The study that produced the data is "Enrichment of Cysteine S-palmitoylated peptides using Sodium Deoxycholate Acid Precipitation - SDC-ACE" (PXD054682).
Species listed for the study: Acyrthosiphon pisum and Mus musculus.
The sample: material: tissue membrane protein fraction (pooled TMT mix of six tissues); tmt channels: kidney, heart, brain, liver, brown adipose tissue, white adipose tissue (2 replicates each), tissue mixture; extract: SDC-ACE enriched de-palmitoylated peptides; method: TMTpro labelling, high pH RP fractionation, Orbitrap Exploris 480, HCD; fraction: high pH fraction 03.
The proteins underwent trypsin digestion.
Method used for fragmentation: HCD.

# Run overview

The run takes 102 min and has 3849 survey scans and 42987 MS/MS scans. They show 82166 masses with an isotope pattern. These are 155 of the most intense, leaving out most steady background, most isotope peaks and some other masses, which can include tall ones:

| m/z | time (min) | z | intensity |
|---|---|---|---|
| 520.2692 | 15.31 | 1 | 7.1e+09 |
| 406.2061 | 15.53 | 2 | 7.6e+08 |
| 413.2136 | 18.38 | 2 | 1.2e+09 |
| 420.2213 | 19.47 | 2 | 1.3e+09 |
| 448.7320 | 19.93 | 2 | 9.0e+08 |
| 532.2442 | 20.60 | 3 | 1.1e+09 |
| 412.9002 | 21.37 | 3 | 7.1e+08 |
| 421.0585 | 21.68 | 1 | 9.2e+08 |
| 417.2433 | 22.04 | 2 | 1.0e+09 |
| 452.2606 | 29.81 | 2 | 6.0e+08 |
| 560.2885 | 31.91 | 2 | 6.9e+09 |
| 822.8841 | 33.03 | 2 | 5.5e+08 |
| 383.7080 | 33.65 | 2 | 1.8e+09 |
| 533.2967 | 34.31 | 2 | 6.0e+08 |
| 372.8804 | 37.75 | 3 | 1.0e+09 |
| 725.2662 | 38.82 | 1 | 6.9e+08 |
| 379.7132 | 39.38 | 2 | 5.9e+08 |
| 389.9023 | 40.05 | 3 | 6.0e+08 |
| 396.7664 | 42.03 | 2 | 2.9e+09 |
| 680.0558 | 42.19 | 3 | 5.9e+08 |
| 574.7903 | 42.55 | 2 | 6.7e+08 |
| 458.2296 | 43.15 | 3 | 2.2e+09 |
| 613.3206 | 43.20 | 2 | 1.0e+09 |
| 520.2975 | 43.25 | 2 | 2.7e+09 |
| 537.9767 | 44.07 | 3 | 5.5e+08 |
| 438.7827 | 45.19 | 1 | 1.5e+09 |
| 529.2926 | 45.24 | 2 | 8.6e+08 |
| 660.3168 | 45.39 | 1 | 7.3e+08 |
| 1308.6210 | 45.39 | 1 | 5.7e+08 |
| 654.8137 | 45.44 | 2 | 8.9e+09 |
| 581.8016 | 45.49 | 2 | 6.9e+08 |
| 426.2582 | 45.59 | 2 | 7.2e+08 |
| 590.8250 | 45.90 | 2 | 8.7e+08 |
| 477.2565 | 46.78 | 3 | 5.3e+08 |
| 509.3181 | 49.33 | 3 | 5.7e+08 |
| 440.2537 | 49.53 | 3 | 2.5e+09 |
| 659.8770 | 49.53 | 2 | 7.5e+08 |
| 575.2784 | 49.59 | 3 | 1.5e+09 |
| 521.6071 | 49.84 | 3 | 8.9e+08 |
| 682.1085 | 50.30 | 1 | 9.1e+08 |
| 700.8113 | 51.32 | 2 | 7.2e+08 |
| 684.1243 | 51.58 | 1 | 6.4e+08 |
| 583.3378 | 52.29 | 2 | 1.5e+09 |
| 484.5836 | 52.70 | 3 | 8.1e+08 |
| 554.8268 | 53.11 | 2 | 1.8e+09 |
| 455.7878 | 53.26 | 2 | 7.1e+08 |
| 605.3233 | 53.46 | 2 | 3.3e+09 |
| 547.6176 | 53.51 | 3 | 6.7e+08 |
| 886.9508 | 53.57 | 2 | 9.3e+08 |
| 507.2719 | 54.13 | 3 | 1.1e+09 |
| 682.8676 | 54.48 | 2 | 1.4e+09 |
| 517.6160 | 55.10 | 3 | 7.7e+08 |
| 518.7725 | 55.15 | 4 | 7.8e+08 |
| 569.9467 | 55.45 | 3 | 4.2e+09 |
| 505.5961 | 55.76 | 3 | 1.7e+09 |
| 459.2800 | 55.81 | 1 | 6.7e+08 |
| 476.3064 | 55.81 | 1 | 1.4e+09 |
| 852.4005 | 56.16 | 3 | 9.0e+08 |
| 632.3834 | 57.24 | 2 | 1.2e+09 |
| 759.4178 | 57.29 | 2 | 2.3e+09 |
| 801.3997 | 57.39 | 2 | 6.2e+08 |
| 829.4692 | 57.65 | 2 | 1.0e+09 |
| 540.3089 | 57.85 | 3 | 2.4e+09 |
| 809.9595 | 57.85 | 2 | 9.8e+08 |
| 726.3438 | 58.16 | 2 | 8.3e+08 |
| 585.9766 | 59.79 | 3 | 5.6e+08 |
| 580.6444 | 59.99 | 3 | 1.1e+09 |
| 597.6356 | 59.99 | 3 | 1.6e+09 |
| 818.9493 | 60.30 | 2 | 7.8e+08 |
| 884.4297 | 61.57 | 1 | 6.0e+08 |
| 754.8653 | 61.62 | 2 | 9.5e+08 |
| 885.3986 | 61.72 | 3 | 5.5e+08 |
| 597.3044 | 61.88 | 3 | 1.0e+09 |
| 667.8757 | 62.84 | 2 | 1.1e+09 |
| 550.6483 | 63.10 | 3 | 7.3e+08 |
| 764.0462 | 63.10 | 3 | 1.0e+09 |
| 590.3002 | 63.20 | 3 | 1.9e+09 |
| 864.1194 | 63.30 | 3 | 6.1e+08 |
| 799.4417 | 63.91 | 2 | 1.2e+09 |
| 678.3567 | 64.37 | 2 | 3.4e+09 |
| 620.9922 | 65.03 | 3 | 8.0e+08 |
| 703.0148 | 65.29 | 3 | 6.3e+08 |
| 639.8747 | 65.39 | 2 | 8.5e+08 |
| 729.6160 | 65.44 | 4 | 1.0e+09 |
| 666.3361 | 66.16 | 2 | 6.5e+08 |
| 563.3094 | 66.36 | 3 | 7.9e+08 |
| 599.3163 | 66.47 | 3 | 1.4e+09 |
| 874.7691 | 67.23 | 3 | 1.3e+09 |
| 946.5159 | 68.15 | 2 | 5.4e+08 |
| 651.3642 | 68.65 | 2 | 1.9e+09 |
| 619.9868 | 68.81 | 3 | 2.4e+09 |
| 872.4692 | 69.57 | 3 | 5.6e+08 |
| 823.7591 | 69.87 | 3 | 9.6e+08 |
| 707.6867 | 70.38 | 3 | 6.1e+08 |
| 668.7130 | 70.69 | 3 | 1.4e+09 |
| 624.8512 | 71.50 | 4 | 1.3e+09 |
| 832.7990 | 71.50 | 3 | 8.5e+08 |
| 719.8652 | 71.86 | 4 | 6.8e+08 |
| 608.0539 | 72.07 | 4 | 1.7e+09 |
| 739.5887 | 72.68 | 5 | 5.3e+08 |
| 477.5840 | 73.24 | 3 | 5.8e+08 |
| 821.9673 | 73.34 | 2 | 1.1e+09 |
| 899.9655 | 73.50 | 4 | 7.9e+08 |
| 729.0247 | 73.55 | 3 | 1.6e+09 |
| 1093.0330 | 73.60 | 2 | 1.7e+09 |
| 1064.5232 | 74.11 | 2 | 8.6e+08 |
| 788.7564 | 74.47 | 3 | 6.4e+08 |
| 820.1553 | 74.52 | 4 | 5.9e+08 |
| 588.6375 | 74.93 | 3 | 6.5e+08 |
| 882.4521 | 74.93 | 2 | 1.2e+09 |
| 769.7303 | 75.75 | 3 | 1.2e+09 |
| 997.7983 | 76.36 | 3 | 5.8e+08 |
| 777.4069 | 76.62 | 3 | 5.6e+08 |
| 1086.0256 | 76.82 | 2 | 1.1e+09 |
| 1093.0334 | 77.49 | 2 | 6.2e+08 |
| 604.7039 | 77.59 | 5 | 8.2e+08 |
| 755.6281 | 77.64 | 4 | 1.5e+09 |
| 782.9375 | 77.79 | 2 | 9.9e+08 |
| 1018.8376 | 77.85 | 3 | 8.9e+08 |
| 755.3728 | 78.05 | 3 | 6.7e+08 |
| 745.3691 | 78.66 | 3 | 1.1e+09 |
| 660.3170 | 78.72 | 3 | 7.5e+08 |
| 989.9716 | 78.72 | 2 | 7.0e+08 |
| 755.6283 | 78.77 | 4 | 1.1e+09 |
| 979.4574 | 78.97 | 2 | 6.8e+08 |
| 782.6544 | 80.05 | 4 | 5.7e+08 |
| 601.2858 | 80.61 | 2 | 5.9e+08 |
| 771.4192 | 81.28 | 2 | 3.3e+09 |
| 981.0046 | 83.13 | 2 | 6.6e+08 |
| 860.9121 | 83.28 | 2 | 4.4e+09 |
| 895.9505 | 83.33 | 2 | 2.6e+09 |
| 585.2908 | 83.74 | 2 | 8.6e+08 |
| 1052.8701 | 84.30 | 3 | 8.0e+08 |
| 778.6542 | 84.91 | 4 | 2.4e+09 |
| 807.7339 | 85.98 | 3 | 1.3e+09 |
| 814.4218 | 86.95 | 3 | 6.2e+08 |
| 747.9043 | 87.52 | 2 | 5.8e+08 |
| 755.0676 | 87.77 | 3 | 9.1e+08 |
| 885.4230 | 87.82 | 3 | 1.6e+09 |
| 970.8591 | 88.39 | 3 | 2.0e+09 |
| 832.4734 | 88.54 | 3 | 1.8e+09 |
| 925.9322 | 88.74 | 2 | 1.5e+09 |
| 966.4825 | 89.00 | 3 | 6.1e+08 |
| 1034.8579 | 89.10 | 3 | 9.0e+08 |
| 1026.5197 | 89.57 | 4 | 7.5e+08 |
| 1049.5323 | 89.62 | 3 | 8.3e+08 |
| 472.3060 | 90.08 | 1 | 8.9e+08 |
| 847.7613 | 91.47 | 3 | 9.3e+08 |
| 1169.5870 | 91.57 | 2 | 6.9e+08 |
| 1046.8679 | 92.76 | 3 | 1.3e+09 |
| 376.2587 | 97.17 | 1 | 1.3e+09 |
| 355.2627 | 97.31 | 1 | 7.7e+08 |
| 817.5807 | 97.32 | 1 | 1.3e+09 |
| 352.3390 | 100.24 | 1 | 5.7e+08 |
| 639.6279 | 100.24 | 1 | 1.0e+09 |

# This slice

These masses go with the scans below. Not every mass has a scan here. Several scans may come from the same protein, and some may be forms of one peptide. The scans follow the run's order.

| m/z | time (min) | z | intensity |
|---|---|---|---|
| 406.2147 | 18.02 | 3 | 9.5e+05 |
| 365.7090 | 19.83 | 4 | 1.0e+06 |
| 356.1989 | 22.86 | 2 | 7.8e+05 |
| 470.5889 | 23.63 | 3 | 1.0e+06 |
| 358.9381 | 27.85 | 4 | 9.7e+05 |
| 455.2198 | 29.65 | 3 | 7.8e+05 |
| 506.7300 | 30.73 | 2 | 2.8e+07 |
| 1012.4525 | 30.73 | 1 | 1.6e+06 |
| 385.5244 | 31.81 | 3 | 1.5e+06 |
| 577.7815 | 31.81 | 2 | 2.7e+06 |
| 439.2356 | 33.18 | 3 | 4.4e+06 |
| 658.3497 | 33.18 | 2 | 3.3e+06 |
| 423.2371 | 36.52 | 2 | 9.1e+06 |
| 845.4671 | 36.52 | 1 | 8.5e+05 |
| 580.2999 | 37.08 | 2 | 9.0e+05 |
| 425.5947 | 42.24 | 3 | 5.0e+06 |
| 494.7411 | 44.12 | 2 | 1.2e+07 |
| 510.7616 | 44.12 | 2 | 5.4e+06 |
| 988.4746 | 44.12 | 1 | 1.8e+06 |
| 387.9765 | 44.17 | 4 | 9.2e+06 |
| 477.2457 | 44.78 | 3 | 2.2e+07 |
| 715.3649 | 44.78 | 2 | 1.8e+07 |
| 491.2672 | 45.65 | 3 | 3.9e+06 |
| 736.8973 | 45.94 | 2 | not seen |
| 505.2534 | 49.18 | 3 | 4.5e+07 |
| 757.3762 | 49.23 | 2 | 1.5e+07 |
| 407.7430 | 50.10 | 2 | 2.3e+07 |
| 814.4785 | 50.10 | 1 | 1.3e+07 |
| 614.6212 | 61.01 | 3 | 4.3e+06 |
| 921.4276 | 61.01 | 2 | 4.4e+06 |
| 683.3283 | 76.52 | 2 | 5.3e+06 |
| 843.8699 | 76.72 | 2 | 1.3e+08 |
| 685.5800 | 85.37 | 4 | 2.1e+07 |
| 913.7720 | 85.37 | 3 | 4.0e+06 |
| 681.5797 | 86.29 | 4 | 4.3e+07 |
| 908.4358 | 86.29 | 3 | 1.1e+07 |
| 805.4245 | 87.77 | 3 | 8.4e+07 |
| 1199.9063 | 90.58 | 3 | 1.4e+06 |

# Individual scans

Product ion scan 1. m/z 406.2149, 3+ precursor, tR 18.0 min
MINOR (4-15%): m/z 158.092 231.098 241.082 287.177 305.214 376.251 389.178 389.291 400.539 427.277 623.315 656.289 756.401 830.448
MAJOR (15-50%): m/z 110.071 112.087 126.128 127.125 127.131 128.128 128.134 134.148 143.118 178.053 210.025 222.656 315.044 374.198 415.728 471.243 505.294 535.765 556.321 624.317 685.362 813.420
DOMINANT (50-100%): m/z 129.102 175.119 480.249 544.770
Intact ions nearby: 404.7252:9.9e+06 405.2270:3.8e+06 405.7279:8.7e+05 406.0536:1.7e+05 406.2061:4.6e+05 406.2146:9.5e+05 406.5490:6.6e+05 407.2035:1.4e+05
Best hit: KEEGAEELRR (prob. 99%)
Protein: Cis-retinol/3alpha hydroxysterol short-chain dehydrogenase-like protein (Rdh16f2, Q8K3M1)
Explained peaks:
112.087,imm(R-NH3)
158.092,y(1)-NH3
175.119,y(1)
222.656,y(3)++
287.177,y(4)++
400.539,prec-NH3+++
415.728,y(7)++
427.277,y(3)-NH3
471.243,y(8)-H2O++
480.249,y(8)++
535.765,y(9)-H2O++
544.770,y(9)++
556.321,y(4)-NH3
685.362,y(5)-NH3
756.401,y(6)-NH3
813.420,y(7)-NH3
830.448,y(7)

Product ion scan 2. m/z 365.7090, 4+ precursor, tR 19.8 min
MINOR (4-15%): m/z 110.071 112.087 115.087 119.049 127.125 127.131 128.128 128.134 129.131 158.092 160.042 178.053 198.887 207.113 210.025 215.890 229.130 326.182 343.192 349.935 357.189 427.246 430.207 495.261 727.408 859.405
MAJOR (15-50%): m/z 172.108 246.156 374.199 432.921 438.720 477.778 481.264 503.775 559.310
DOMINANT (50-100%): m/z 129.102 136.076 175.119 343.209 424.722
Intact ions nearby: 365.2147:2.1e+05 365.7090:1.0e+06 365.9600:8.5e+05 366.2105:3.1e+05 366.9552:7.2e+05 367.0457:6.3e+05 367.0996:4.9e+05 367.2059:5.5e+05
Best hit: YARAERELKPAR (prob. 99%)
Protein: ATP synthase F(1) complex subunit gamma, mitochondrial (Atp5f1c, Q91VR2)
Explained peaks:
112.087,imm(R-NH3)
136.076,imm(Y)
158.092,y(1)-NH3
172.108,y(3)++
175.119,y(1)
207.113,a(2)
229.130,y(2)-NH3
246.156,y(2)
326.182,y(3)-NH3
343.209,y(3)
357.189,int(RAE)
374.199,b(6)++
430.207,b(7)-NH3++
432.921,y(11)+++
438.720,b(7)++
495.261,b(8)++
559.310,b(9)++
859.405,b(7)-NH3

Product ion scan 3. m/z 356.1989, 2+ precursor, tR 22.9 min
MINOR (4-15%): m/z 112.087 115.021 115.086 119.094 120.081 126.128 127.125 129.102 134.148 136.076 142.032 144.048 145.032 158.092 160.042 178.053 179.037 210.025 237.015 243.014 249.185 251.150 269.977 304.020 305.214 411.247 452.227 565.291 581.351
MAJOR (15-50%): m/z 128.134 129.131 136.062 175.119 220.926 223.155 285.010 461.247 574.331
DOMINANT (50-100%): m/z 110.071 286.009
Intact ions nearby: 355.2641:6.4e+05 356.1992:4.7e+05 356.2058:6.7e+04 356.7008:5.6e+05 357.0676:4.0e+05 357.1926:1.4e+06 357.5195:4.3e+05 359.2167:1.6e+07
Best hit: HIAGSAR (prob. 45%) or HLAGSAR (prob. 45%)
Protein: Fibrous sheath-interacting protein 2 (Fsip2, A2ARZ3)
Explained peaks for the leading candidate:
110.071,imm(H)
112.087,imm(R-NH3)
158.092,y(1)-NH3
175.119,y(1)
223.155,a(2)
251.150,b(2)
461.247,y(5)
574.331,y(6)

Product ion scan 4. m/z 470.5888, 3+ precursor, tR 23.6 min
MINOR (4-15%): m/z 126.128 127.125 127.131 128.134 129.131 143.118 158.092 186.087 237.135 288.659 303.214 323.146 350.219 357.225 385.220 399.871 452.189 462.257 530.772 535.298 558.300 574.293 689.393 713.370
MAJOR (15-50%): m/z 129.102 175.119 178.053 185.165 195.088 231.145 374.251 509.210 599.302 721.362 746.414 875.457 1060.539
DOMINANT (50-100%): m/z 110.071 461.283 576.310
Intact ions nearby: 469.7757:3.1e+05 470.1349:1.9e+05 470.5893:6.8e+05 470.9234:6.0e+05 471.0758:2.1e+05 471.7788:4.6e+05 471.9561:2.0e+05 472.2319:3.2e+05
Best hit: LVHGQEGLDSAKR (prob. 99%)
Protein: Tyrosine--tRNA ligase, mitochondrial (Yars2, Q8BYL4)
Explained peaks:
110.071,imm(H)
158.092,y(1)-NH3
175.119,y(1)
185.165,a(2)
186.087,int(GQ)
195.088,int(HG)
231.145,y(4)++
237.135,int(VH)
288.659,y(5)++
303.214,y(2)
323.146,int(HGQ)
350.219,b(3)
357.225,y(3)-NH3
374.251,y(3)
399.871,y(11)+++
452.189,int(HGQE)
461.283,y(4)
530.772,y(10)++
535.298,b(5)
558.300,y(5)-H2O
576.310,y(5)
599.302,y(11)++
689.393,y(6)
721.362,b(7)
746.414,y(7)
875.457,y(8)
1060.539,y(10)

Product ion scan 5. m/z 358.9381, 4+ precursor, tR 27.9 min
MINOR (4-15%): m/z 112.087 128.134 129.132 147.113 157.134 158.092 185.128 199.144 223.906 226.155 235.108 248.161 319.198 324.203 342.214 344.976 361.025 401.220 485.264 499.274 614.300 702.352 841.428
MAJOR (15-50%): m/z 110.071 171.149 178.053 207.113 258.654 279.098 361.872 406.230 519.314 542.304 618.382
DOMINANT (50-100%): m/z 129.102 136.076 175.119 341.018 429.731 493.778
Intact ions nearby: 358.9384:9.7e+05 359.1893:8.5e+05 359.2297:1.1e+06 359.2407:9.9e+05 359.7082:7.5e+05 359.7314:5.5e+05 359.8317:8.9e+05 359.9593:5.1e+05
Best hit: AYDPKGGLDNARR (prob. 99%)
Protein: Glutamine synthetase (Glul, P15105)
Explained peaks:
112.087,imm(R-NH3)
136.076,imm(Y)
158.092,y(1)-NH3
175.119,y(1)
207.113,a(2)
226.155,int(PK)
235.108,b(2)
258.654,y(4)++
279.098,int(YD)
361.872,y(10)+++
401.220,y(7)++
429.731,y(8)++
485.264,y(9)-NH3++
493.778,y(9)++
499.274,y(4)-NH3
542.304,y(10)++
841.428,y(8)-NH3

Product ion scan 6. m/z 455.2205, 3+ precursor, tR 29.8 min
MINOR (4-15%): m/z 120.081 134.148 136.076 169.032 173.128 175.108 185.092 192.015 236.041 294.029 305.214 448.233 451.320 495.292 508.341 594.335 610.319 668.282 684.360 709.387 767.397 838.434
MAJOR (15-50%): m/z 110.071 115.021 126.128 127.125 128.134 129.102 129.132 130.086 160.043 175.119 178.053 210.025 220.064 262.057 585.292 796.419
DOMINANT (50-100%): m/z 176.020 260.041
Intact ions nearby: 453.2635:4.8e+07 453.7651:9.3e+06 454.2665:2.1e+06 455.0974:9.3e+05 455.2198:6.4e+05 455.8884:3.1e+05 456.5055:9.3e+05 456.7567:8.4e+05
Best hit: TTTSAAM[+15.9949]VHC[+57.0215]LR (prob. 90%)
Protein: Liver carboxylesterase 1 (Ces1, Q8VCC2)
Explained peaks:
110.071,imm(H)
175.108,a(2)
175.119,y(1)
185.092,b(2)-H2O
448.233,y(3)
585.292,y(4)
684.360,y(5)
767.397,y(6)-CH4SO
838.434,y(7)-CH4SO

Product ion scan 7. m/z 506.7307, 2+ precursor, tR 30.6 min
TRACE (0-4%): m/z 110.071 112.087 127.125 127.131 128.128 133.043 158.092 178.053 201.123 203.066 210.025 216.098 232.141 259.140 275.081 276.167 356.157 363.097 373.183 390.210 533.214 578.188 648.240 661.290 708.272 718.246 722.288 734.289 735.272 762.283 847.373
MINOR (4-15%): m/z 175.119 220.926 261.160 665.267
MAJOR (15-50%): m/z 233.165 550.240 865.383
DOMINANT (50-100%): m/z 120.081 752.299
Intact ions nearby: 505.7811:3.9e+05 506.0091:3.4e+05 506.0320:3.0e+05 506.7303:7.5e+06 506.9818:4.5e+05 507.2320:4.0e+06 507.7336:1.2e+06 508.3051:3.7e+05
Best hit: FLSDC[+57.0215]NTR (prob. 99%)
Protein: Solute carrier organic anion transporter family member 1A6 (Slco1a6, Q99J94)
Explained peaks:
112.087,imm(R-NH3)
120.081,imm(F)
133.043,imm(C(cam))
158.092,y(1)-NH3
175.119,y(1)
201.123,int(LS)
203.066,int(SD)
216.098,int(NT)
233.165,a(2)
259.140,y(2)-NH3
261.160,b(2)
275.081,int(C[+57.0215]N)
276.167,y(2)
363.097,int(SDC[+57.0215])
373.183,y(3)-NH3
390.210,y(3)
533.214,y(4)-NH3
550.240,y(4)
648.240,y(5)-NH3
665.267,y(5)
734.289,y(6)-H2O
735.272,y(6)-NH3
752.299,y(6)
847.373,y(7)-H2O
865.383,y(7)

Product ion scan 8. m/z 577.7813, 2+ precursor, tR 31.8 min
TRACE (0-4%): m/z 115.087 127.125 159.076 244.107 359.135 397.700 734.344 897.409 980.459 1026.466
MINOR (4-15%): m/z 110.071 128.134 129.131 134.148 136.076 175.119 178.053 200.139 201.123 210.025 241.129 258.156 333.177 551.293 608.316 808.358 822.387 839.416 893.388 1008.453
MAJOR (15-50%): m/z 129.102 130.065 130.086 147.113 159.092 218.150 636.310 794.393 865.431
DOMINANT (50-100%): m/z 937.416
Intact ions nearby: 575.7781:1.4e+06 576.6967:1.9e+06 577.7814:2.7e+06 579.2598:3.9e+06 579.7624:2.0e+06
Best hit: TRYSAGWDAK (prob. 99%)
Protein: Cis-retinol/3alpha hydroxysterol short-chain dehydrogenase-like protein (Rdh16f2, Q8K3M1) (or a close relative)
Explained peaks:
129.102,y(1)-H2O
130.086,y(1)-NH3
136.076,imm(Y)
147.113,y(1)
159.076,int(SA)
159.092,imm(W)
200.139,y(2)-H2O
201.123,y(2)-NH3
218.150,y(2)
241.129,b(2)-NH3
244.107,int(GW)
258.156,b(2)
333.177,y(3)
359.135,int(GWD)
608.316,a(6)
636.310,b(6)
734.344,y(7)
794.393,a(7)
822.387,b(7)
897.409,y(8)
937.416,b(8)
980.459,a(9)
1008.453,b(9)

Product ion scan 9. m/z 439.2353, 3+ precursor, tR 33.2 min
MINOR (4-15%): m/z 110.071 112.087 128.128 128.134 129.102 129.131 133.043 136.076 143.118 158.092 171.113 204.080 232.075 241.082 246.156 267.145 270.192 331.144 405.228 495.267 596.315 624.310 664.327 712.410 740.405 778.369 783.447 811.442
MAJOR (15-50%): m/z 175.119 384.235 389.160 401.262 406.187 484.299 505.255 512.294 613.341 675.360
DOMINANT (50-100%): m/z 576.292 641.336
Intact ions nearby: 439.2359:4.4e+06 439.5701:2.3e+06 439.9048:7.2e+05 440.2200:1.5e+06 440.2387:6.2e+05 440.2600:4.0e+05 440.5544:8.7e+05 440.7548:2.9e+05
Best hit: RLNQEVAVC[+57.0215]AR (prob. 99%)
Protein: Cytochrome c oxidase assembly protein COX18, mitochondrial (Cox18, Q8VC74)
Explained peaks:
112.087,imm(R-NH3)
133.043,imm(C(cam))
143.118,int(VA-CO)
158.092,y(1)-NH3
171.113,int(VA)
175.119,y(1)
204.080,int(C[+57.0215]A-CO)
232.075,int(C[+57.0215]A)
246.156,y(2)
270.192,b(2)
331.144,int(AVC[+57.0215])
384.235,b(3)
389.160,y(3)-NH3
406.187,y(3)
484.299,a(4)
495.267,b(4)-NH3
505.255,y(4)
512.294,b(4)
576.292,y(5)
613.341,a(5)
624.310,b(5)-NH3
641.336,b(5)
675.360,y(6)
712.410,a(6)
740.405,b(6)
783.447,a(7)
811.442,b(7)

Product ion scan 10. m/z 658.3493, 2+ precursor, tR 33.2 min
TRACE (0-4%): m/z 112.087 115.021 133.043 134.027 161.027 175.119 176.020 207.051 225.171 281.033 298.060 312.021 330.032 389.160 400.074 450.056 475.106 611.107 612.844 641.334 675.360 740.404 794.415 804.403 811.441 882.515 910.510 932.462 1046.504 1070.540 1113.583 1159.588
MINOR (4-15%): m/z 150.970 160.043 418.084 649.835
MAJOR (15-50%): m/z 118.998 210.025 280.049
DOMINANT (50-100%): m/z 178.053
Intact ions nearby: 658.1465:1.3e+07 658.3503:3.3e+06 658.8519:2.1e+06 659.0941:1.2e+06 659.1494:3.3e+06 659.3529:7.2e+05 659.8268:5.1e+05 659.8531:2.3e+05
The same neutral mass as scan 9, in a different charge state and at about the same time. Recurring here: scan 9's b(5), b(6), b(7), y(1) and y(6).
Best hit: RLNQEVAVC[+57.0215]AR (prob. 90%)
Protein: Cytochrome c oxidase assembly protein COX18, mitochondrial (Cox18, Q8VC74)
Explained peaks:
112.087,imm(R-NH3)
133.043,imm(C(cam))
175.119,y(1)
389.160,y(3)-NH3
641.334,b(5)
649.835,prec-NH3++
675.360,y(6)
740.404,b(6)
794.415,b(7)-NH3
804.403,y(7)
811.441,b(7)
882.515,a(8)
910.510,b(8)
932.462,y(8)
1046.504,y(9)
1070.540,b(9)
1159.588,y(10)

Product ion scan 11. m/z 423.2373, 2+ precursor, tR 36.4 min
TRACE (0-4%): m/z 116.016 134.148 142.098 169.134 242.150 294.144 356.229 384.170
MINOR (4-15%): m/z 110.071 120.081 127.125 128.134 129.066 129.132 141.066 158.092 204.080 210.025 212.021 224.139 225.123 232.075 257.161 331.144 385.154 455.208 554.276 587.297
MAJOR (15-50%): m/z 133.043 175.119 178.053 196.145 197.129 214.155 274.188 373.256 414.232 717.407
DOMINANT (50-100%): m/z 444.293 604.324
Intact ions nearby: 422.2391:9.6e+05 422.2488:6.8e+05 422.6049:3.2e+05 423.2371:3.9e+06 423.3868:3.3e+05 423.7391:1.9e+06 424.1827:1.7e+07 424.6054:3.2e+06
Best hit: QLC[+57.0215]AVVR (prob. 99%)
Protein: Cytochrome P450 2D9 (Cyp2d9, P11714)
Explained peaks:
133.043,imm(C(cam))
158.092,y(1)-NH3
175.119,y(1)
204.080,int(C[+57.0215]A-CO)
214.155,a(2)
224.139,b(2)-H2O
225.123,b(2)-NH3
232.075,int(C[+57.0215]A)
242.150,b(2)
257.161,y(2)-NH3
274.188,y(2)
331.144,int(C[+57.0215]AV)
356.229,y(3)-NH3
373.256,y(3)
384.170,b(3)-H2O
385.154,b(3)-NH3
414.232,prec-H2O++
444.293,y(4)
455.208,b(4)-H2O
554.276,b(5)-H2O
587.297,y(5)-NH3
604.324,y(5)
717.407,y(6)

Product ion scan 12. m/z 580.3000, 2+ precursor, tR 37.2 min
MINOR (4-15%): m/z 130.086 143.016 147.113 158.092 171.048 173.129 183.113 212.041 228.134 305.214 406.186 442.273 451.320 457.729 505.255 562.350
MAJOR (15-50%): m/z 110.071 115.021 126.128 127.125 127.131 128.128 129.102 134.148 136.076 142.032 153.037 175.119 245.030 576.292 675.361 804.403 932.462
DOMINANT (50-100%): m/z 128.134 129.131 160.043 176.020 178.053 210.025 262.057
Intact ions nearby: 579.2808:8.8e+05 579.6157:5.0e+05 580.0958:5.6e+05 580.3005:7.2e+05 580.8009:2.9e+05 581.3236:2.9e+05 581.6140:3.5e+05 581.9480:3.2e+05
Against scan 10, this peptide measures about 156.10 Da lighter. Shared peaks include that scan's y(1), y(6), y(7) and y(8).
Best hit: LNQEVAVC[+57.0215]AR (prob. 99%)
Protein: Cytochrome c oxidase assembly protein COX18, mitochondrial (Cox18, Q8VC74)
Explained peaks:
158.092,y(1)-NH3
175.119,y(1)
228.134,b(2)
406.186,y(3)
457.729,y(8)-H2O++
505.255,y(4)
576.292,y(5)
675.361,y(6)
804.403,y(7)
932.462,y(8)

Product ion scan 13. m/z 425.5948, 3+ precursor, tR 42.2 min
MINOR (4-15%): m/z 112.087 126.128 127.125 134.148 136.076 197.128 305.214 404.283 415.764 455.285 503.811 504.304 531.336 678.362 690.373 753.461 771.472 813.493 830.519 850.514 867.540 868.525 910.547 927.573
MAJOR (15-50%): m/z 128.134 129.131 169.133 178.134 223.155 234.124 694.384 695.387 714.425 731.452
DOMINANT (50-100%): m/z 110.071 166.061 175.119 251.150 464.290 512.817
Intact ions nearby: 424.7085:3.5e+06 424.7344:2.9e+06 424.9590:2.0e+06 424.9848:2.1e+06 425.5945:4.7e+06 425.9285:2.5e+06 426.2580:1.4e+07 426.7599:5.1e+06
Best hit: LHPPVTVISRR (prob. 99%)
Protein: Cytochrome P450 CYP4F15 (Cyp4f15, Q99N18)
Explained peaks:
110.071,imm(H)
112.087,imm(R-NH3)
169.133,int(PV-CO)
175.119,y(1)
197.128,int(PV)
223.155,a(2)
251.150,b(2)
415.764,y(7)++
455.285,y(8)-H2O++
464.290,y(8)++
503.811,y(9)-H2O++
504.304,y(9)-NH3++
512.817,y(9)++
531.336,y(4)
714.425,y(6)-NH3
731.452,y(6)
813.493,y(7)-NH3
830.519,y(7)
910.547,y(8)-NH3
927.573,y(8)

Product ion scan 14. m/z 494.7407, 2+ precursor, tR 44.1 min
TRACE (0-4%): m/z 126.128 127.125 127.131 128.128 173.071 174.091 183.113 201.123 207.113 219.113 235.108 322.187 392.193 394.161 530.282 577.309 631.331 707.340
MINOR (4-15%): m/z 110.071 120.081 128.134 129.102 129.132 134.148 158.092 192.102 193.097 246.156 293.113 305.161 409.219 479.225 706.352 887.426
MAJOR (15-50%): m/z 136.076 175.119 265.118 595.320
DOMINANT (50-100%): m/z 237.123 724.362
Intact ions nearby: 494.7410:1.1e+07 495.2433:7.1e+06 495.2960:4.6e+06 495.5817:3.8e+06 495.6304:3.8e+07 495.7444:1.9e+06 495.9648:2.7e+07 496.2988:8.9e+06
Best hit: TYEVSSFR (prob. 99%)
Protein: Solute carrier organic anion transporter family member 1A6 (Slco1a6, Q99J94)
Explained peaks:
120.081,imm(F)
136.076,imm(Y)
158.092,y(1)-NH3
175.119,y(1)
207.113,int(SF-CO)
235.108,int(SF)
237.123,a(2)
265.118,b(2)
293.113,int(YE)
305.161,y(2)-NH3
322.187,y(2)
392.193,y(3)-NH3
394.161,b(3)
409.219,y(3)
479.225,y(4)-NH3
577.309,y(5)-H2O
595.320,y(5)
706.352,y(6)-H2O
707.340,y(6)-NH3
724.362,y(6)
887.426,y(7)

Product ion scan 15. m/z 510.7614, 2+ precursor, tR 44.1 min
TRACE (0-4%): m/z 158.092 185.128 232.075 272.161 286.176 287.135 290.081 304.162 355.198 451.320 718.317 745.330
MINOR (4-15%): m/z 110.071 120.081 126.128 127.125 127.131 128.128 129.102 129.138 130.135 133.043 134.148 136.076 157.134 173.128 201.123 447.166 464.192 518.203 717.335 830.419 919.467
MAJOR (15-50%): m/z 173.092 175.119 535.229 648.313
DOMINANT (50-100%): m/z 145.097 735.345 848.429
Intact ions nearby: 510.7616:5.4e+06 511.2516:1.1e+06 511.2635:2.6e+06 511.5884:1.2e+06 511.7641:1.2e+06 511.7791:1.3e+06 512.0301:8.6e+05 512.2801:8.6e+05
Best hit: TALSLAC[+57.0215]ER (prob. 99%)
Protein: Ankyrin repeat domain-containing protein 63 (Ankrd63, A2ARS0)
Explained peaks:
133.043,imm(C(cam))
145.097,a(2)
157.134,int(AL-CO)
158.092,y(1)-NH3
173.092,b(2)
173.128,int(LS-CO)
175.119,y(1)
185.128,int(AL)
201.123,int(LS)
232.075,int(AC[+57.0215])
272.161,int(ALS)
286.176,b(3)
287.135,y(2)-NH3
290.081,int(C[+57.0215]E)
304.162,y(2)
355.198,b(4)-H2O
447.166,y(3)-NH3
464.192,y(3)
518.203,y(4)-NH3
535.229,y(4)
648.313,y(5)
717.335,y(6)-H2O
718.317,y(6)-NH3
735.345,y(6)
830.419,y(7)-H2O
848.429,y(7)
919.467,y(8)

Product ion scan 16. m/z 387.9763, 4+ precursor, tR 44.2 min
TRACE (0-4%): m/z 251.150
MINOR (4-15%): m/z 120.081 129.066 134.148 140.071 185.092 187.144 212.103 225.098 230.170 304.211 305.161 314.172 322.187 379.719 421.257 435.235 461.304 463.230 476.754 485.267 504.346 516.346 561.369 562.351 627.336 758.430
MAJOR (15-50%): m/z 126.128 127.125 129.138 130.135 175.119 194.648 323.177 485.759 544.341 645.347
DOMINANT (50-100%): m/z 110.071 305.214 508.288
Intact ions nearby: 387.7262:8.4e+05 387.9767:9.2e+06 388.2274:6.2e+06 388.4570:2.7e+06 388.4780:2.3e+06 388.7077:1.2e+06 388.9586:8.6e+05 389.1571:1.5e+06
Best hit: unknown

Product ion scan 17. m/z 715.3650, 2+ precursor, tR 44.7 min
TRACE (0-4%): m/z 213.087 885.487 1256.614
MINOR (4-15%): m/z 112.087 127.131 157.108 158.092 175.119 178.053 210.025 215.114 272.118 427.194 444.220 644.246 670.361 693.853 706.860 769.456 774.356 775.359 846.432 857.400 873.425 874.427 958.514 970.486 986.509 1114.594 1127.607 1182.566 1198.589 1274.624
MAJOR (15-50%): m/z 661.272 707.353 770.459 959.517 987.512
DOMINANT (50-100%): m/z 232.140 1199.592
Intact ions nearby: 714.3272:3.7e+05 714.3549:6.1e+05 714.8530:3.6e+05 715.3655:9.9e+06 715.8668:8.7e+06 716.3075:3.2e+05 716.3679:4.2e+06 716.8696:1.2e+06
Best hit: RC[+57.0215]TQDIVLPDGR (prob. 99%)
Protein: Cytochrome P450 CYP4F15 (Cyp4f15, Q99N18)
Explained peaks:
112.087,imm(R-NH3)
157.108,y(1)-H2O
158.092,y(1)-NH3
175.119,y(1)
213.087,int(PD)
215.114,y(2)-NH3
232.140,y(2)
427.194,y(4)-NH3
444.220,y(4)
644.246,b(5)-NH3
661.272,b(5)
769.456,y(7)
774.356,b(6)
873.425,b(7)
958.514,a(8)
986.509,b(8)
1198.589,b(10)

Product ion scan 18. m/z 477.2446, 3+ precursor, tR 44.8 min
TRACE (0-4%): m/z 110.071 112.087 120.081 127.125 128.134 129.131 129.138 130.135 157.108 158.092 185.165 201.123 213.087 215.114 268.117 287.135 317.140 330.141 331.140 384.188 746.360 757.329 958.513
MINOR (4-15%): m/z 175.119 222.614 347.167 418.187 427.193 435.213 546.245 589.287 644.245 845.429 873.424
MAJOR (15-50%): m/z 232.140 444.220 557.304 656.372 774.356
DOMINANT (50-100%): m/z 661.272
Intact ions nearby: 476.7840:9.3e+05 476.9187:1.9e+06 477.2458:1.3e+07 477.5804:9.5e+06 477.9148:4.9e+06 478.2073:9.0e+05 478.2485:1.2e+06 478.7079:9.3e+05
Same neutral mass as scan 17, at another charge and at about the same time. The peaks in common include that scan's b(5), b(6), b(7), y(1), y(2) and y(4).
Best hit: RC[+57.0215]TQDIVLPDGR (prob. 99%)
Protein: Cytochrome P450 CYP4F15 (Cyp4f15, Q99N18)
Explained peaks:
112.087,imm(R-NH3)
157.108,y(1)-H2O
158.092,y(1)-NH3
175.119,y(1)
213.087,int(PD)
215.114,y(2)-NH3
222.614,y(4)++
232.140,y(2)
317.140,b(2)
330.141,y(3)-NH3
331.140,b(5)++
347.167,y(3)
418.187,b(3)
427.193,y(4)-NH3
444.220,y(4)
546.245,b(4)
557.304,y(5)
644.245,b(5)-NH3
656.372,y(6)
661.272,b(5)
746.360,a(6)
757.329,b(6)-NH3
774.356,b(6)
845.429,a(7)
873.424,b(7)

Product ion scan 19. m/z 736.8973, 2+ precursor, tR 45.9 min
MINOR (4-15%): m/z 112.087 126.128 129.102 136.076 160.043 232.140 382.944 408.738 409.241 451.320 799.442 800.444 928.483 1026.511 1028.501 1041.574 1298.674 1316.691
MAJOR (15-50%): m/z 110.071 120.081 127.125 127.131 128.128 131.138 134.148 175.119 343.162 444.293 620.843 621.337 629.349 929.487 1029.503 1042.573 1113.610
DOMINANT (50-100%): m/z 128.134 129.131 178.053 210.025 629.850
Best hit: VDQALETRDVIGR isolated at M+1 (prob. 99%)
Protein: Integrin alpha-7 (Itga7, Q61738)
Explained peaks:
112.087,imm(R-NH3)
175.119,y(1)
232.140,y(2)
343.162,b(3)
408.738,y(7)++
409.241,y(7)++ 13C
444.293,y(4)
629.349,y(11)++
629.850,y(11)++ 13C
799.442,y(7)-NH3
800.444,y(7)-NH3 13C
928.483,y(8)-NH3
929.487,y(8)-NH3 13C
1028.501,b(9)
1029.503,b(9) 13C
1041.574,y(9)-NH3
1042.573,y(9)-NH3 13C

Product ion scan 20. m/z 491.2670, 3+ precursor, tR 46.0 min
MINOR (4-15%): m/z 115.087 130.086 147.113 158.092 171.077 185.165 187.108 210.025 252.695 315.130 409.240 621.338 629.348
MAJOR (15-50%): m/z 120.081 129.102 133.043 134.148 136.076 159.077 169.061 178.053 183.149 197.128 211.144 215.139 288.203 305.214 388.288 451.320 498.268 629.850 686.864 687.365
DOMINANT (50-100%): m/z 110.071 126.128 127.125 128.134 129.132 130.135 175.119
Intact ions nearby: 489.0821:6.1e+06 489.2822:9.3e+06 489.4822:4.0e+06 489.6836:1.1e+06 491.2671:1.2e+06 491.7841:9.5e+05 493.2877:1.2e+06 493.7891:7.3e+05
Best hit: VDQALETRDVIGR (prob. 70%)
Protein: Integrin alpha-7 (Itga7, Q61738), if the peptide is right
Explained peaks:
158.092,y(1)-NH3
175.119,y(1)
187.108,a(2)
629.348,y(11)++
629.850,y(11)++ 13C
686.864,y(12)++
687.365,y(12)++ 13C

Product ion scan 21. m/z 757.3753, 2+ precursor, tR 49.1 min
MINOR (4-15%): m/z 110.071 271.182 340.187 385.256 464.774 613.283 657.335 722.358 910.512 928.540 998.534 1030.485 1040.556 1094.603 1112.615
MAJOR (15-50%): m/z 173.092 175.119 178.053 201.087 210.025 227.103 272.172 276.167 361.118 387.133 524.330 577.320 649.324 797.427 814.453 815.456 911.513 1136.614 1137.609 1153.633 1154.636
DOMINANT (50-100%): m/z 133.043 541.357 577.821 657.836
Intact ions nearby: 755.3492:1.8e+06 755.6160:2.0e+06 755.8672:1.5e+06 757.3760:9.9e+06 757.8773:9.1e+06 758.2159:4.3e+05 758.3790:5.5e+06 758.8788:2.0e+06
Best hit: AEC[+57.0215]PELSADLRPR (prob. 98%)
Protein: Alpha-tocopherol transfer protein (Ttpa, Q8BWP5)
Explained peaks:
133.043,imm(C(cam))
173.092,a(2)
175.119,y(1)
201.087,b(2)
272.172,y(2)
340.187,int(PEL)
361.118,b(3)
387.133,int(EC[+57.0215]P)
524.330,y(4)-NH3
541.357,y(4)
577.320,y(10)++
613.283,b(11)-NH3++
657.335,y(11)++
797.427,y(7)-NH3
814.453,y(7)
910.512,y(8)-NH3
1136.614,y(10)-NH3
1153.633,y(10)

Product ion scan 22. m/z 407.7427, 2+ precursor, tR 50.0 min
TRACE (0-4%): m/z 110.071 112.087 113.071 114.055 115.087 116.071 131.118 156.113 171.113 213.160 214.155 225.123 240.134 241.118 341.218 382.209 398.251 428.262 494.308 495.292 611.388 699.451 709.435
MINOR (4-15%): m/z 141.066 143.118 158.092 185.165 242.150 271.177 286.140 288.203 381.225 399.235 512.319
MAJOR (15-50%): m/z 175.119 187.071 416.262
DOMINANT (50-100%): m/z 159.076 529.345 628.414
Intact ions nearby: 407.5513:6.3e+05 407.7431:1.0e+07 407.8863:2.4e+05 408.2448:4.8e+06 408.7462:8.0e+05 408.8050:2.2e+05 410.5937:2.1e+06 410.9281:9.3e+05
Best hit: DAVLQLR (prob. 99%)
Protein: Mitochondrial nicotinamide adenine dinucleotide transporter SLC25A51 (Slc25a51, Q5HZI9)
Explained peaks:
112.087,imm(R-NH3)
143.118,int(AV-CO)
158.092,y(1)-NH3
159.076,a(2)
171.113,int(AV)
175.119,y(1)
185.165,int(VL-CO)
187.071,b(2)
213.160,int(VL)
214.155,int(LQ-CO)
242.150,int(LQ)
271.177,y(2)-NH3
286.140,b(3)
288.203,y(2)
341.218,int(VLQ)
398.251,y(3)-H2O
416.262,y(3)
512.319,y(4)-NH3
529.345,y(4)
611.388,y(5)-NH3
628.414,y(5)
699.451,y(6)

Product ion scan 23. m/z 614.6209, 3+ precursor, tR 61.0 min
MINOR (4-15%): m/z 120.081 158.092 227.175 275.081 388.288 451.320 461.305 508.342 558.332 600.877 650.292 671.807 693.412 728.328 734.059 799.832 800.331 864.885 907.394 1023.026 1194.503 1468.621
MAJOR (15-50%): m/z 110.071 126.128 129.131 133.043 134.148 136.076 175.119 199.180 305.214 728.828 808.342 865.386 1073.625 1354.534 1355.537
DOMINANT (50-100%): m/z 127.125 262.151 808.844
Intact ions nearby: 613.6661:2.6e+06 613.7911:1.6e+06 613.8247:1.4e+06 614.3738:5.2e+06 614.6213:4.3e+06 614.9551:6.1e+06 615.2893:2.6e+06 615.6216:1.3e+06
Best hit: LLC[+57.0215]NFMRQEC[+57.0215]LDSR (prob. 99%)
Protein: Proteasome subunit alpha type-1 (Psma1, Q9R1P4)
Explained peaks:
120.081,imm(F)
133.043,imm(C(cam))
158.092,y(1)-NH3
175.119,y(1)
199.180,a(2)
227.175,b(2)
262.151,y(2)
650.292,y(5)
728.328,y(11)++
728.828,y(11)++ 13C
799.832,y(12)-NH3++
800.331,y(12)-NH3++ 13C
808.342,y(12)++
808.844,y(12)++ 13C
864.885,y(13)++
865.386,y(13)++ 13C
907.394,y(7)

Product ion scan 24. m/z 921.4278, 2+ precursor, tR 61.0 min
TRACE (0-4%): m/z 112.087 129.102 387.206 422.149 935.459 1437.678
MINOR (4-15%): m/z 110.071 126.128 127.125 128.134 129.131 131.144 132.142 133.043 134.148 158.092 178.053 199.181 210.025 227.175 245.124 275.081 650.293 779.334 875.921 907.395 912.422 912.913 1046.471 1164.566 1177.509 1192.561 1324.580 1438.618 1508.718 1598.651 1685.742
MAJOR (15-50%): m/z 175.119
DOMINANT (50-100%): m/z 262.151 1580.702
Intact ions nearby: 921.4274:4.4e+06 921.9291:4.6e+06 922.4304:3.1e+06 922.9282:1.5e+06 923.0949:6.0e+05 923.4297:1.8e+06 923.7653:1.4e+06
Same neutral mass as scan 23, at another charge and at about the same time. Shared peaks include scan 23's b(2), y(1), y(2), y(5) and y(7).
Best hit: LLC[+57.0215]NFMRQEC[+57.0215]LDSR (prob. 99%)
Protein: Proteasome subunit alpha type-1 (Psma1, Q9R1P4)
Explained peaks:
112.087,imm(R-NH3)
133.043,imm(C(cam))
158.092,y(1)-NH3
175.119,y(1)
199.181,a(2)
227.175,b(2)
245.124,y(2)-NH3
262.151,y(2)
275.081,int(C[+57.0215]N)
387.206,b(3)
422.149,int(C[+57.0215]NF)
650.293,y(5)
779.334,y(6)
907.395,y(7)
912.422,prec-H2O++
912.913,prec-NH3++
935.459,b(7)
1164.566,a(9)
1177.509,y(9)-NH3
1192.561,b(9)
1324.580,y(10)-NH3
1438.618,y(11)-NH3
1580.702,b(12)
1598.651,y(12)-NH3

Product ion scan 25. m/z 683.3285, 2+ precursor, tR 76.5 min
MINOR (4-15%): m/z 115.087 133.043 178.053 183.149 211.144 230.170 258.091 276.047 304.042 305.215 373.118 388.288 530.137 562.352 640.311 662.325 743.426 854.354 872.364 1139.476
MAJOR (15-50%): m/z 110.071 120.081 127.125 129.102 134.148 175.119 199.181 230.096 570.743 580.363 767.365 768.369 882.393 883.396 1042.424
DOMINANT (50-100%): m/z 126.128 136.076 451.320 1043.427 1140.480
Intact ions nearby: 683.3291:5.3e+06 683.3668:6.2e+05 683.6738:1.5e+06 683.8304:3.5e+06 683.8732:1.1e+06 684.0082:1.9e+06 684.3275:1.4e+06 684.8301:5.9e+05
Best hit: LLPC[+57.0215]DQMFWR (prob. 99%)
Protein: Tectonin beta-propeller repeat-containing protein 1 (Tecpr1, Q80VP0)
Explained peaks:
120.081,imm(F)
133.043,imm(C(cam))
175.119,y(1)
199.181,a(2)
767.365,y(5)
882.393,y(6)
1042.424,y(7)
1139.476,y(8)

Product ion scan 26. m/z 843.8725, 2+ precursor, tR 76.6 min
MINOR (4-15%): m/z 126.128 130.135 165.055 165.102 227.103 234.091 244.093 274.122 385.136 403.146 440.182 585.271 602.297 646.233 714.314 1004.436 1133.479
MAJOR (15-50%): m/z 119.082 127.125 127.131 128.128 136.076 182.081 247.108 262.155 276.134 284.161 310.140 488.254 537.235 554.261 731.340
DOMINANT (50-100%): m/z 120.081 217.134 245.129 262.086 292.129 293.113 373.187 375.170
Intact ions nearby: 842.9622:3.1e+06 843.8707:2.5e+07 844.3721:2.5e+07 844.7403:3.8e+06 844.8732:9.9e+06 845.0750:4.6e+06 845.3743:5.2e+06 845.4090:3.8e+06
Best hit: TC[+57.0215]LLNETGDEPFQY (prob. 99%)
Protein: Glutamine synthetase (Glul, P15105)
Explained peaks:
120.081,imm(F)
136.076,imm(Y)
182.081,y(1)
217.134,int(PF-CO)
227.103,int(EP)
234.091,a(2)
244.093,int(NE)
245.129,int(PF)
262.086,b(2)
274.122,int(C[+57.0215]L)
276.134,int(FQ)
292.129,y(2)-H2O
293.113,y(2)-NH3
310.140,y(2)
373.187,int(PFQ)
375.170,b(3)
403.146,int(ETGD)
440.182,y(3)-NH3
488.254,b(4)
537.235,y(4)-NH3
554.261,y(4)
585.271,b(5)-NH3
602.297,b(5)
714.314,b(6)-NH3
731.340,b(6)
1004.436,b(9)
1133.479,b(10)

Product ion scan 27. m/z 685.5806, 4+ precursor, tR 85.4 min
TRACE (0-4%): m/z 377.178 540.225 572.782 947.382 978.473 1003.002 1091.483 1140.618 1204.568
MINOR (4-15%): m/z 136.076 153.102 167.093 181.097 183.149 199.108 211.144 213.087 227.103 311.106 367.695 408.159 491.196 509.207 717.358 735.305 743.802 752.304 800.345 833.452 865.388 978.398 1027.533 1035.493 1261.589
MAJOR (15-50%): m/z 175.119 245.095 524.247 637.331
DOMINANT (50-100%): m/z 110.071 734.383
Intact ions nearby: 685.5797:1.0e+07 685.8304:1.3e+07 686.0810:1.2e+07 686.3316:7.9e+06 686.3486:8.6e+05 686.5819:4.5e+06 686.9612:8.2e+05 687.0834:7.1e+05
Best hit: PM[+15.9949]YTPEPDIC[+57.0215]HELLGHVPLFSDR (prob. 85%) or P[+15.9949]MYTPEPDIC[+57.0215]HELLGHVPLFSDR (prob. 10%)
Protein: Phenylalanine-4-hydroxylase (Pah, P16331)
Explained peaks for the leading candidate:
110.071,imm(H)
136.076,imm(Y)
175.119,y(1)
181.097,b(2)-CH4SO
183.149,int(PL-CO)
199.108,int(TP)
211.144,int(PL)
213.087,int(PD)
227.103,int(PE)
245.095,b(2)
311.106,int(M[+15.9949]Y)
367.695,y(6)++
377.178,y(3)
408.159,b(3)
491.196,b(4)-H2O
509.207,b(4)
524.247,y(4)
540.225,int(IC[+57.0215]HE)
637.331,y(5)
717.358,y(6)-NH3
734.383,y(6)
735.305,b(6)
743.802,b(12)++
752.304,int(PDIC[+57.0215]HE)
800.345,b(13)++
833.452,y(7)
947.382,b(8)
1003.002,y(17)++
1027.533,y(9)
1140.618,y(10)

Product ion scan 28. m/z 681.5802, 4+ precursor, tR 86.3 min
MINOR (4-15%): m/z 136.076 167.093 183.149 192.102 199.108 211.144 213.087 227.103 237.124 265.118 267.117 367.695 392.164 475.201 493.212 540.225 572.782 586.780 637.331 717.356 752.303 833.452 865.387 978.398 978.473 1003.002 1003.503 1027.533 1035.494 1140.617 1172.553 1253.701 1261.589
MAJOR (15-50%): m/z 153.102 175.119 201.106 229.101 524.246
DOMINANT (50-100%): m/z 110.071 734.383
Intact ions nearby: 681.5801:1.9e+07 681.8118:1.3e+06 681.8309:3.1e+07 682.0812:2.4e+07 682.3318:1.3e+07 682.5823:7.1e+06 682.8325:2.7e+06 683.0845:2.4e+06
Relative to scan 27, this peptide measures about 16.00 Da lighter. Recurring here: that scan's y(4), y(5), y(6), y(6)++, y(7), y(9), y(10) and y(17)++. Shifted by that mass: that scan's b(2) to 229.101, b(3) to 392.164, b(4) to 493.212.
Best hit: PMYTPEPDIC[+57.0215]HELLGHVPLFSDR (prob. 99%)
Protein: Phenylalanine-4-hydroxylase (Pah, P16331)
Explained peaks:
110.071,imm(H)
136.076,imm(Y)
175.119,y(1)
183.149,int(PL-CO)
199.108,int(TP)
201.106,a(2)
211.144,int(PL)
213.087,int(PD)
227.103,int(PE)
229.101,b(2)
237.124,int(YT-CO)
265.118,int(YT)
367.695,y(6)++
392.164,b(3)
475.201,b(4)-H2O
493.212,b(4)
524.246,y(4)
540.225,int(IC[+57.0215]HE)
637.331,y(5)
717.356,y(6)-NH3
734.383,y(6)
752.303,int(PDIC[+57.0215]HE)
833.452,y(7)
1003.002,y(17)++
1003.503,y(17)++ 13C
1027.533,y(9)
1140.617,y(10)
1253.701,y(11)

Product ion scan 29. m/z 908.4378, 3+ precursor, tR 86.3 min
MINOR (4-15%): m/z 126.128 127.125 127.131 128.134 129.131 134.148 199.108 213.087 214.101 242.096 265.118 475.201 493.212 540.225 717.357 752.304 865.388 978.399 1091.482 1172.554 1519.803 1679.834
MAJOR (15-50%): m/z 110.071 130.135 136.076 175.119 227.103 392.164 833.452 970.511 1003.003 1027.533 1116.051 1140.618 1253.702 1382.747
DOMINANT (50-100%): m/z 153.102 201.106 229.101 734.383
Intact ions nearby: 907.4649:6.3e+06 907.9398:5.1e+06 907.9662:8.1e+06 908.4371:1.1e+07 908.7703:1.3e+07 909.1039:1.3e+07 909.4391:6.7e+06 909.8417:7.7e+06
The same neutral mass as scan 28, at another charge and at about the same time. Shared peaks include scan 28's b(4), y(1), y(6), y(7), y(9), y(10), y(11) and y(17)++.
Best hit: PMYTPEPDIC[+57.0215]HELLGHVPLFSDR (prob. 99%)
Protein: Phenylalanine-4-hydroxylase (Pah, P16331)
Explained peaks:
110.071,imm(H)
136.076,imm(Y)
175.119,y(1)
199.108,int(TP)
201.106,a(2)
213.087,int(PD)
227.103,int(PE)
229.101,b(2)
265.118,int(YT)
392.164,b(3)
475.201,b(4)-H2O
493.212,b(4)
540.225,int(IC[+57.0215]HE)
717.357,y(6)-NH3
734.383,y(6)
752.304,int(PDIC[+57.0215]HE)
833.452,y(7)
970.511,y(8)
1003.003,y(17)++
1027.533,y(9)
1116.051,y(19)++
1140.618,y(10)
1253.702,y(11)
1382.747,y(12)
1519.803,y(13)
1679.834,y(14)

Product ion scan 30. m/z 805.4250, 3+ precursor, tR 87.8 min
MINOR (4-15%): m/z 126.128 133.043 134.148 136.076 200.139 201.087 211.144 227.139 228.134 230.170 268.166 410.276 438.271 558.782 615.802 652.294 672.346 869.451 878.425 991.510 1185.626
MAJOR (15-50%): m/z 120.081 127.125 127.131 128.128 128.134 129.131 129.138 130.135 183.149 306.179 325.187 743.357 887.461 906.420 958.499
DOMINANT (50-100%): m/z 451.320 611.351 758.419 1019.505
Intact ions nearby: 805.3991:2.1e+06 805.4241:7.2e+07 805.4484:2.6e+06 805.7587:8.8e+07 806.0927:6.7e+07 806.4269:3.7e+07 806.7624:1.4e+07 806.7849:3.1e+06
Best hit: unidentified

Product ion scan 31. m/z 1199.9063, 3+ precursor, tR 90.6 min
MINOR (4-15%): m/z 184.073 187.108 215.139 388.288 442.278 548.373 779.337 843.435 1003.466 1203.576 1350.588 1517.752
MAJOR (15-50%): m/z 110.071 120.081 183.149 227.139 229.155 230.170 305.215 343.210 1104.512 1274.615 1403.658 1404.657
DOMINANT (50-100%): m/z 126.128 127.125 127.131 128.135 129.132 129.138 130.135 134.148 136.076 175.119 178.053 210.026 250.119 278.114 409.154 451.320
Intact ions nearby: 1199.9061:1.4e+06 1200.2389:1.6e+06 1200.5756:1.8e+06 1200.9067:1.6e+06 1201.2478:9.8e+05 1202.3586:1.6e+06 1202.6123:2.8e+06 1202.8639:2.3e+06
Best hit: NYMVQTEDQYIFIHDALLEAVTC[+57.0215]GNTEVPAR (prob. 90%)
Protein: Receptor-type tyrosine-protein phosphatase delta (Ptprd, Q64487)
Explained peaks:
110.071,imm(H)
120.081,imm(F)
136.076,imm(Y)
175.119,y(1)
250.119,a(2)
278.114,b(2)
343.210,y(3)
409.154,b(3)
442.278,y(4)
843.435,y(8)
1003.466,y(9)
1104.512,y(10)
1203.576,y(11)
1274.615,y(12)
1403.658,y(13)
1404.657,y(13) 13C

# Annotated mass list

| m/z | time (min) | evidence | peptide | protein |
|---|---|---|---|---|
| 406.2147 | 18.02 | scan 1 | KEEGAEELRR | Rdh16f2 |
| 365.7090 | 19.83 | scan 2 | YARAERELKPAR | Atp5f1c |
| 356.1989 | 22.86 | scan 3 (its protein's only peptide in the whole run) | HIAGSAR (I or L uncertain) | Fsip2 (rests on one peptide) |
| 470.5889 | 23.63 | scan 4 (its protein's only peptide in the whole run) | LVHGQEGLDSAKR | Yars2 (rests on one peptide) |
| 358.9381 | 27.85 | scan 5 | AYDPKGGLDNARR | Glul |
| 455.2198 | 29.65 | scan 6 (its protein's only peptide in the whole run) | TTTSAAM[+15.9949]VHC[+57.0215]LR | Ces1 (rests on one peptide) |
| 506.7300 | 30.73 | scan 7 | FLSDC[+57.0215]NTR | Slco1a6 |
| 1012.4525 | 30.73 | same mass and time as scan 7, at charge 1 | FLSDC[+57.0215]NTR | Slco1a6 |
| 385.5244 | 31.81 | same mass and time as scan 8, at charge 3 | TRYSAGWDAK | Rdh16f2 (or a close relative) |
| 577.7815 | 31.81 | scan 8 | TRYSAGWDAK | Rdh16f2 (or a close relative) |
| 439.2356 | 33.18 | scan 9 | RLNQEVAVC[+57.0215]AR | Cox18 |
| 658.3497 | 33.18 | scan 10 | RLNQEVAVC[+57.0215]AR | Cox18 |
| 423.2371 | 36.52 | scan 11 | QLC[+57.0215]AVVR | Cyp2d9 |
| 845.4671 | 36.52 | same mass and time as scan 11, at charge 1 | QLC[+57.0215]AVVR | Cyp2d9 |
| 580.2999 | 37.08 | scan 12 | LNQEVAVC[+57.0215]AR | Cox18 |
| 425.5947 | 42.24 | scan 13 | LHPPVTVISRR | Cyp4f15 |
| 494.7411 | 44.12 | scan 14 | TYEVSSFR | Slco1a6 |
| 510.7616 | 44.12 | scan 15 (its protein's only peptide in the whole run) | TALSLAC[+57.0215]ER | Ankrd63 (rests on one peptide) |
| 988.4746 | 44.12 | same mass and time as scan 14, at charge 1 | TYEVSSFR | Slco1a6 |
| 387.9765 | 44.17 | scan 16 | unassigned | - |
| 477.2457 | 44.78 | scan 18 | RC[+57.0215]TQDIVLPDGR | Cyp4f15 |
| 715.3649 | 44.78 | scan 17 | RC[+57.0215]TQDIVLPDGR | Cyp4f15 |
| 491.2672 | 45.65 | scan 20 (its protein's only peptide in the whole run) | VDQALETRDVIGR (uncertain) | Itga7, if the peptide is right (rests on one peptide) |
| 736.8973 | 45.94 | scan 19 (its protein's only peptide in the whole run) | VDQALETRDVIGR isolated at M+1 | Itga7 (rests on one peptide) |
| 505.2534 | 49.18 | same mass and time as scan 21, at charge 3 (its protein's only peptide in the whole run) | AEC[+57.0215]PELSADLRPR | Ttpa (rests on one peptide) |
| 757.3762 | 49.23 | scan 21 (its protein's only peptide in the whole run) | AEC[+57.0215]PELSADLRPR | Ttpa (rests on one peptide) |
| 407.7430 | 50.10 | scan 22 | DAVLQLR | Slc25a51 |
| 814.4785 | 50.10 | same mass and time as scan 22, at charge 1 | DAVLQLR | Slc25a51 |
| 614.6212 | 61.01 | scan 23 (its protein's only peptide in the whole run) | LLC[+57.0215]NFMRQEC[+57.0215]LDSR | Psma1 (rests on one peptide) |
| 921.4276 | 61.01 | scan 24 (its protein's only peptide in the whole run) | LLC[+57.0215]NFMRQEC[+57.0215]LDSR | Psma1 (rests on one peptide) |
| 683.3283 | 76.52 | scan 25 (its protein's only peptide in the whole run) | LLPC[+57.0215]DQMFWR | Tecpr1 (rests on one peptide) |
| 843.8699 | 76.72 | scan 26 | TC[+57.0215]LLNETGDEPFQY | Glul |
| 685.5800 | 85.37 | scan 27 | PM[+15.9949]YTPEPDIC[+57.0215]HELLGHVPLFSDR (site uncertain) | Pah |
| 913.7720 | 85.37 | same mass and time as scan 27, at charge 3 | PM[+15.9949]YTPEPDIC[+57.0215]HELLGHVPLFSDR (site uncertain) | Pah |
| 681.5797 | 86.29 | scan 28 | PMYTPEPDIC[+57.0215]HELLGHVPLFSDR | Pah |
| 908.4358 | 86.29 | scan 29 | PMYTPEPDIC[+57.0215]HELLGHVPLFSDR | Pah |
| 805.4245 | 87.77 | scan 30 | unassigned | - |
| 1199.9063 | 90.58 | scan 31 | NYMVQTEDQYIFIHDALLEAVTC[+57.0215]GNTEVPAR | Ptprd |

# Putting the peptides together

- Scans 1 and 8: 2 peptides of Cis-retinol/3alpha hydroxysterol short-chain dehydrogenase-like protein (Rdh16f2, Q8K3M1). These scans cover residues 62-71 and 280-289 of its 318 residues. 1 of the peptides could also come from a close relative.
- Scans 5 and 26: 2 peptides of Glutamine synthetase (Glul, P15105). These scans cover residues 287-299 and 358-371 of its 373 residues.
- Scans 7 and 14: 2 peptides of Solute carrier organic anion transporter family member 1A6 (Slco1a6, Q99J94). These scans cover residues 435-442 and 591-598 of its 670 residues.
- Scans 9, 10 and 12: 2 peptides of Cytochrome c oxidase assembly protein COX18, mitochondrial (Cox18, Q8VC74). These scans cover residues 122-132 of its 331 residues.
- Scans 13, 17 and 18: 2 peptides of Cytochrome P450 CYP4F15 (Cyp4f15, Q99N18). These scans cover residues 403-424 of its 534 residues.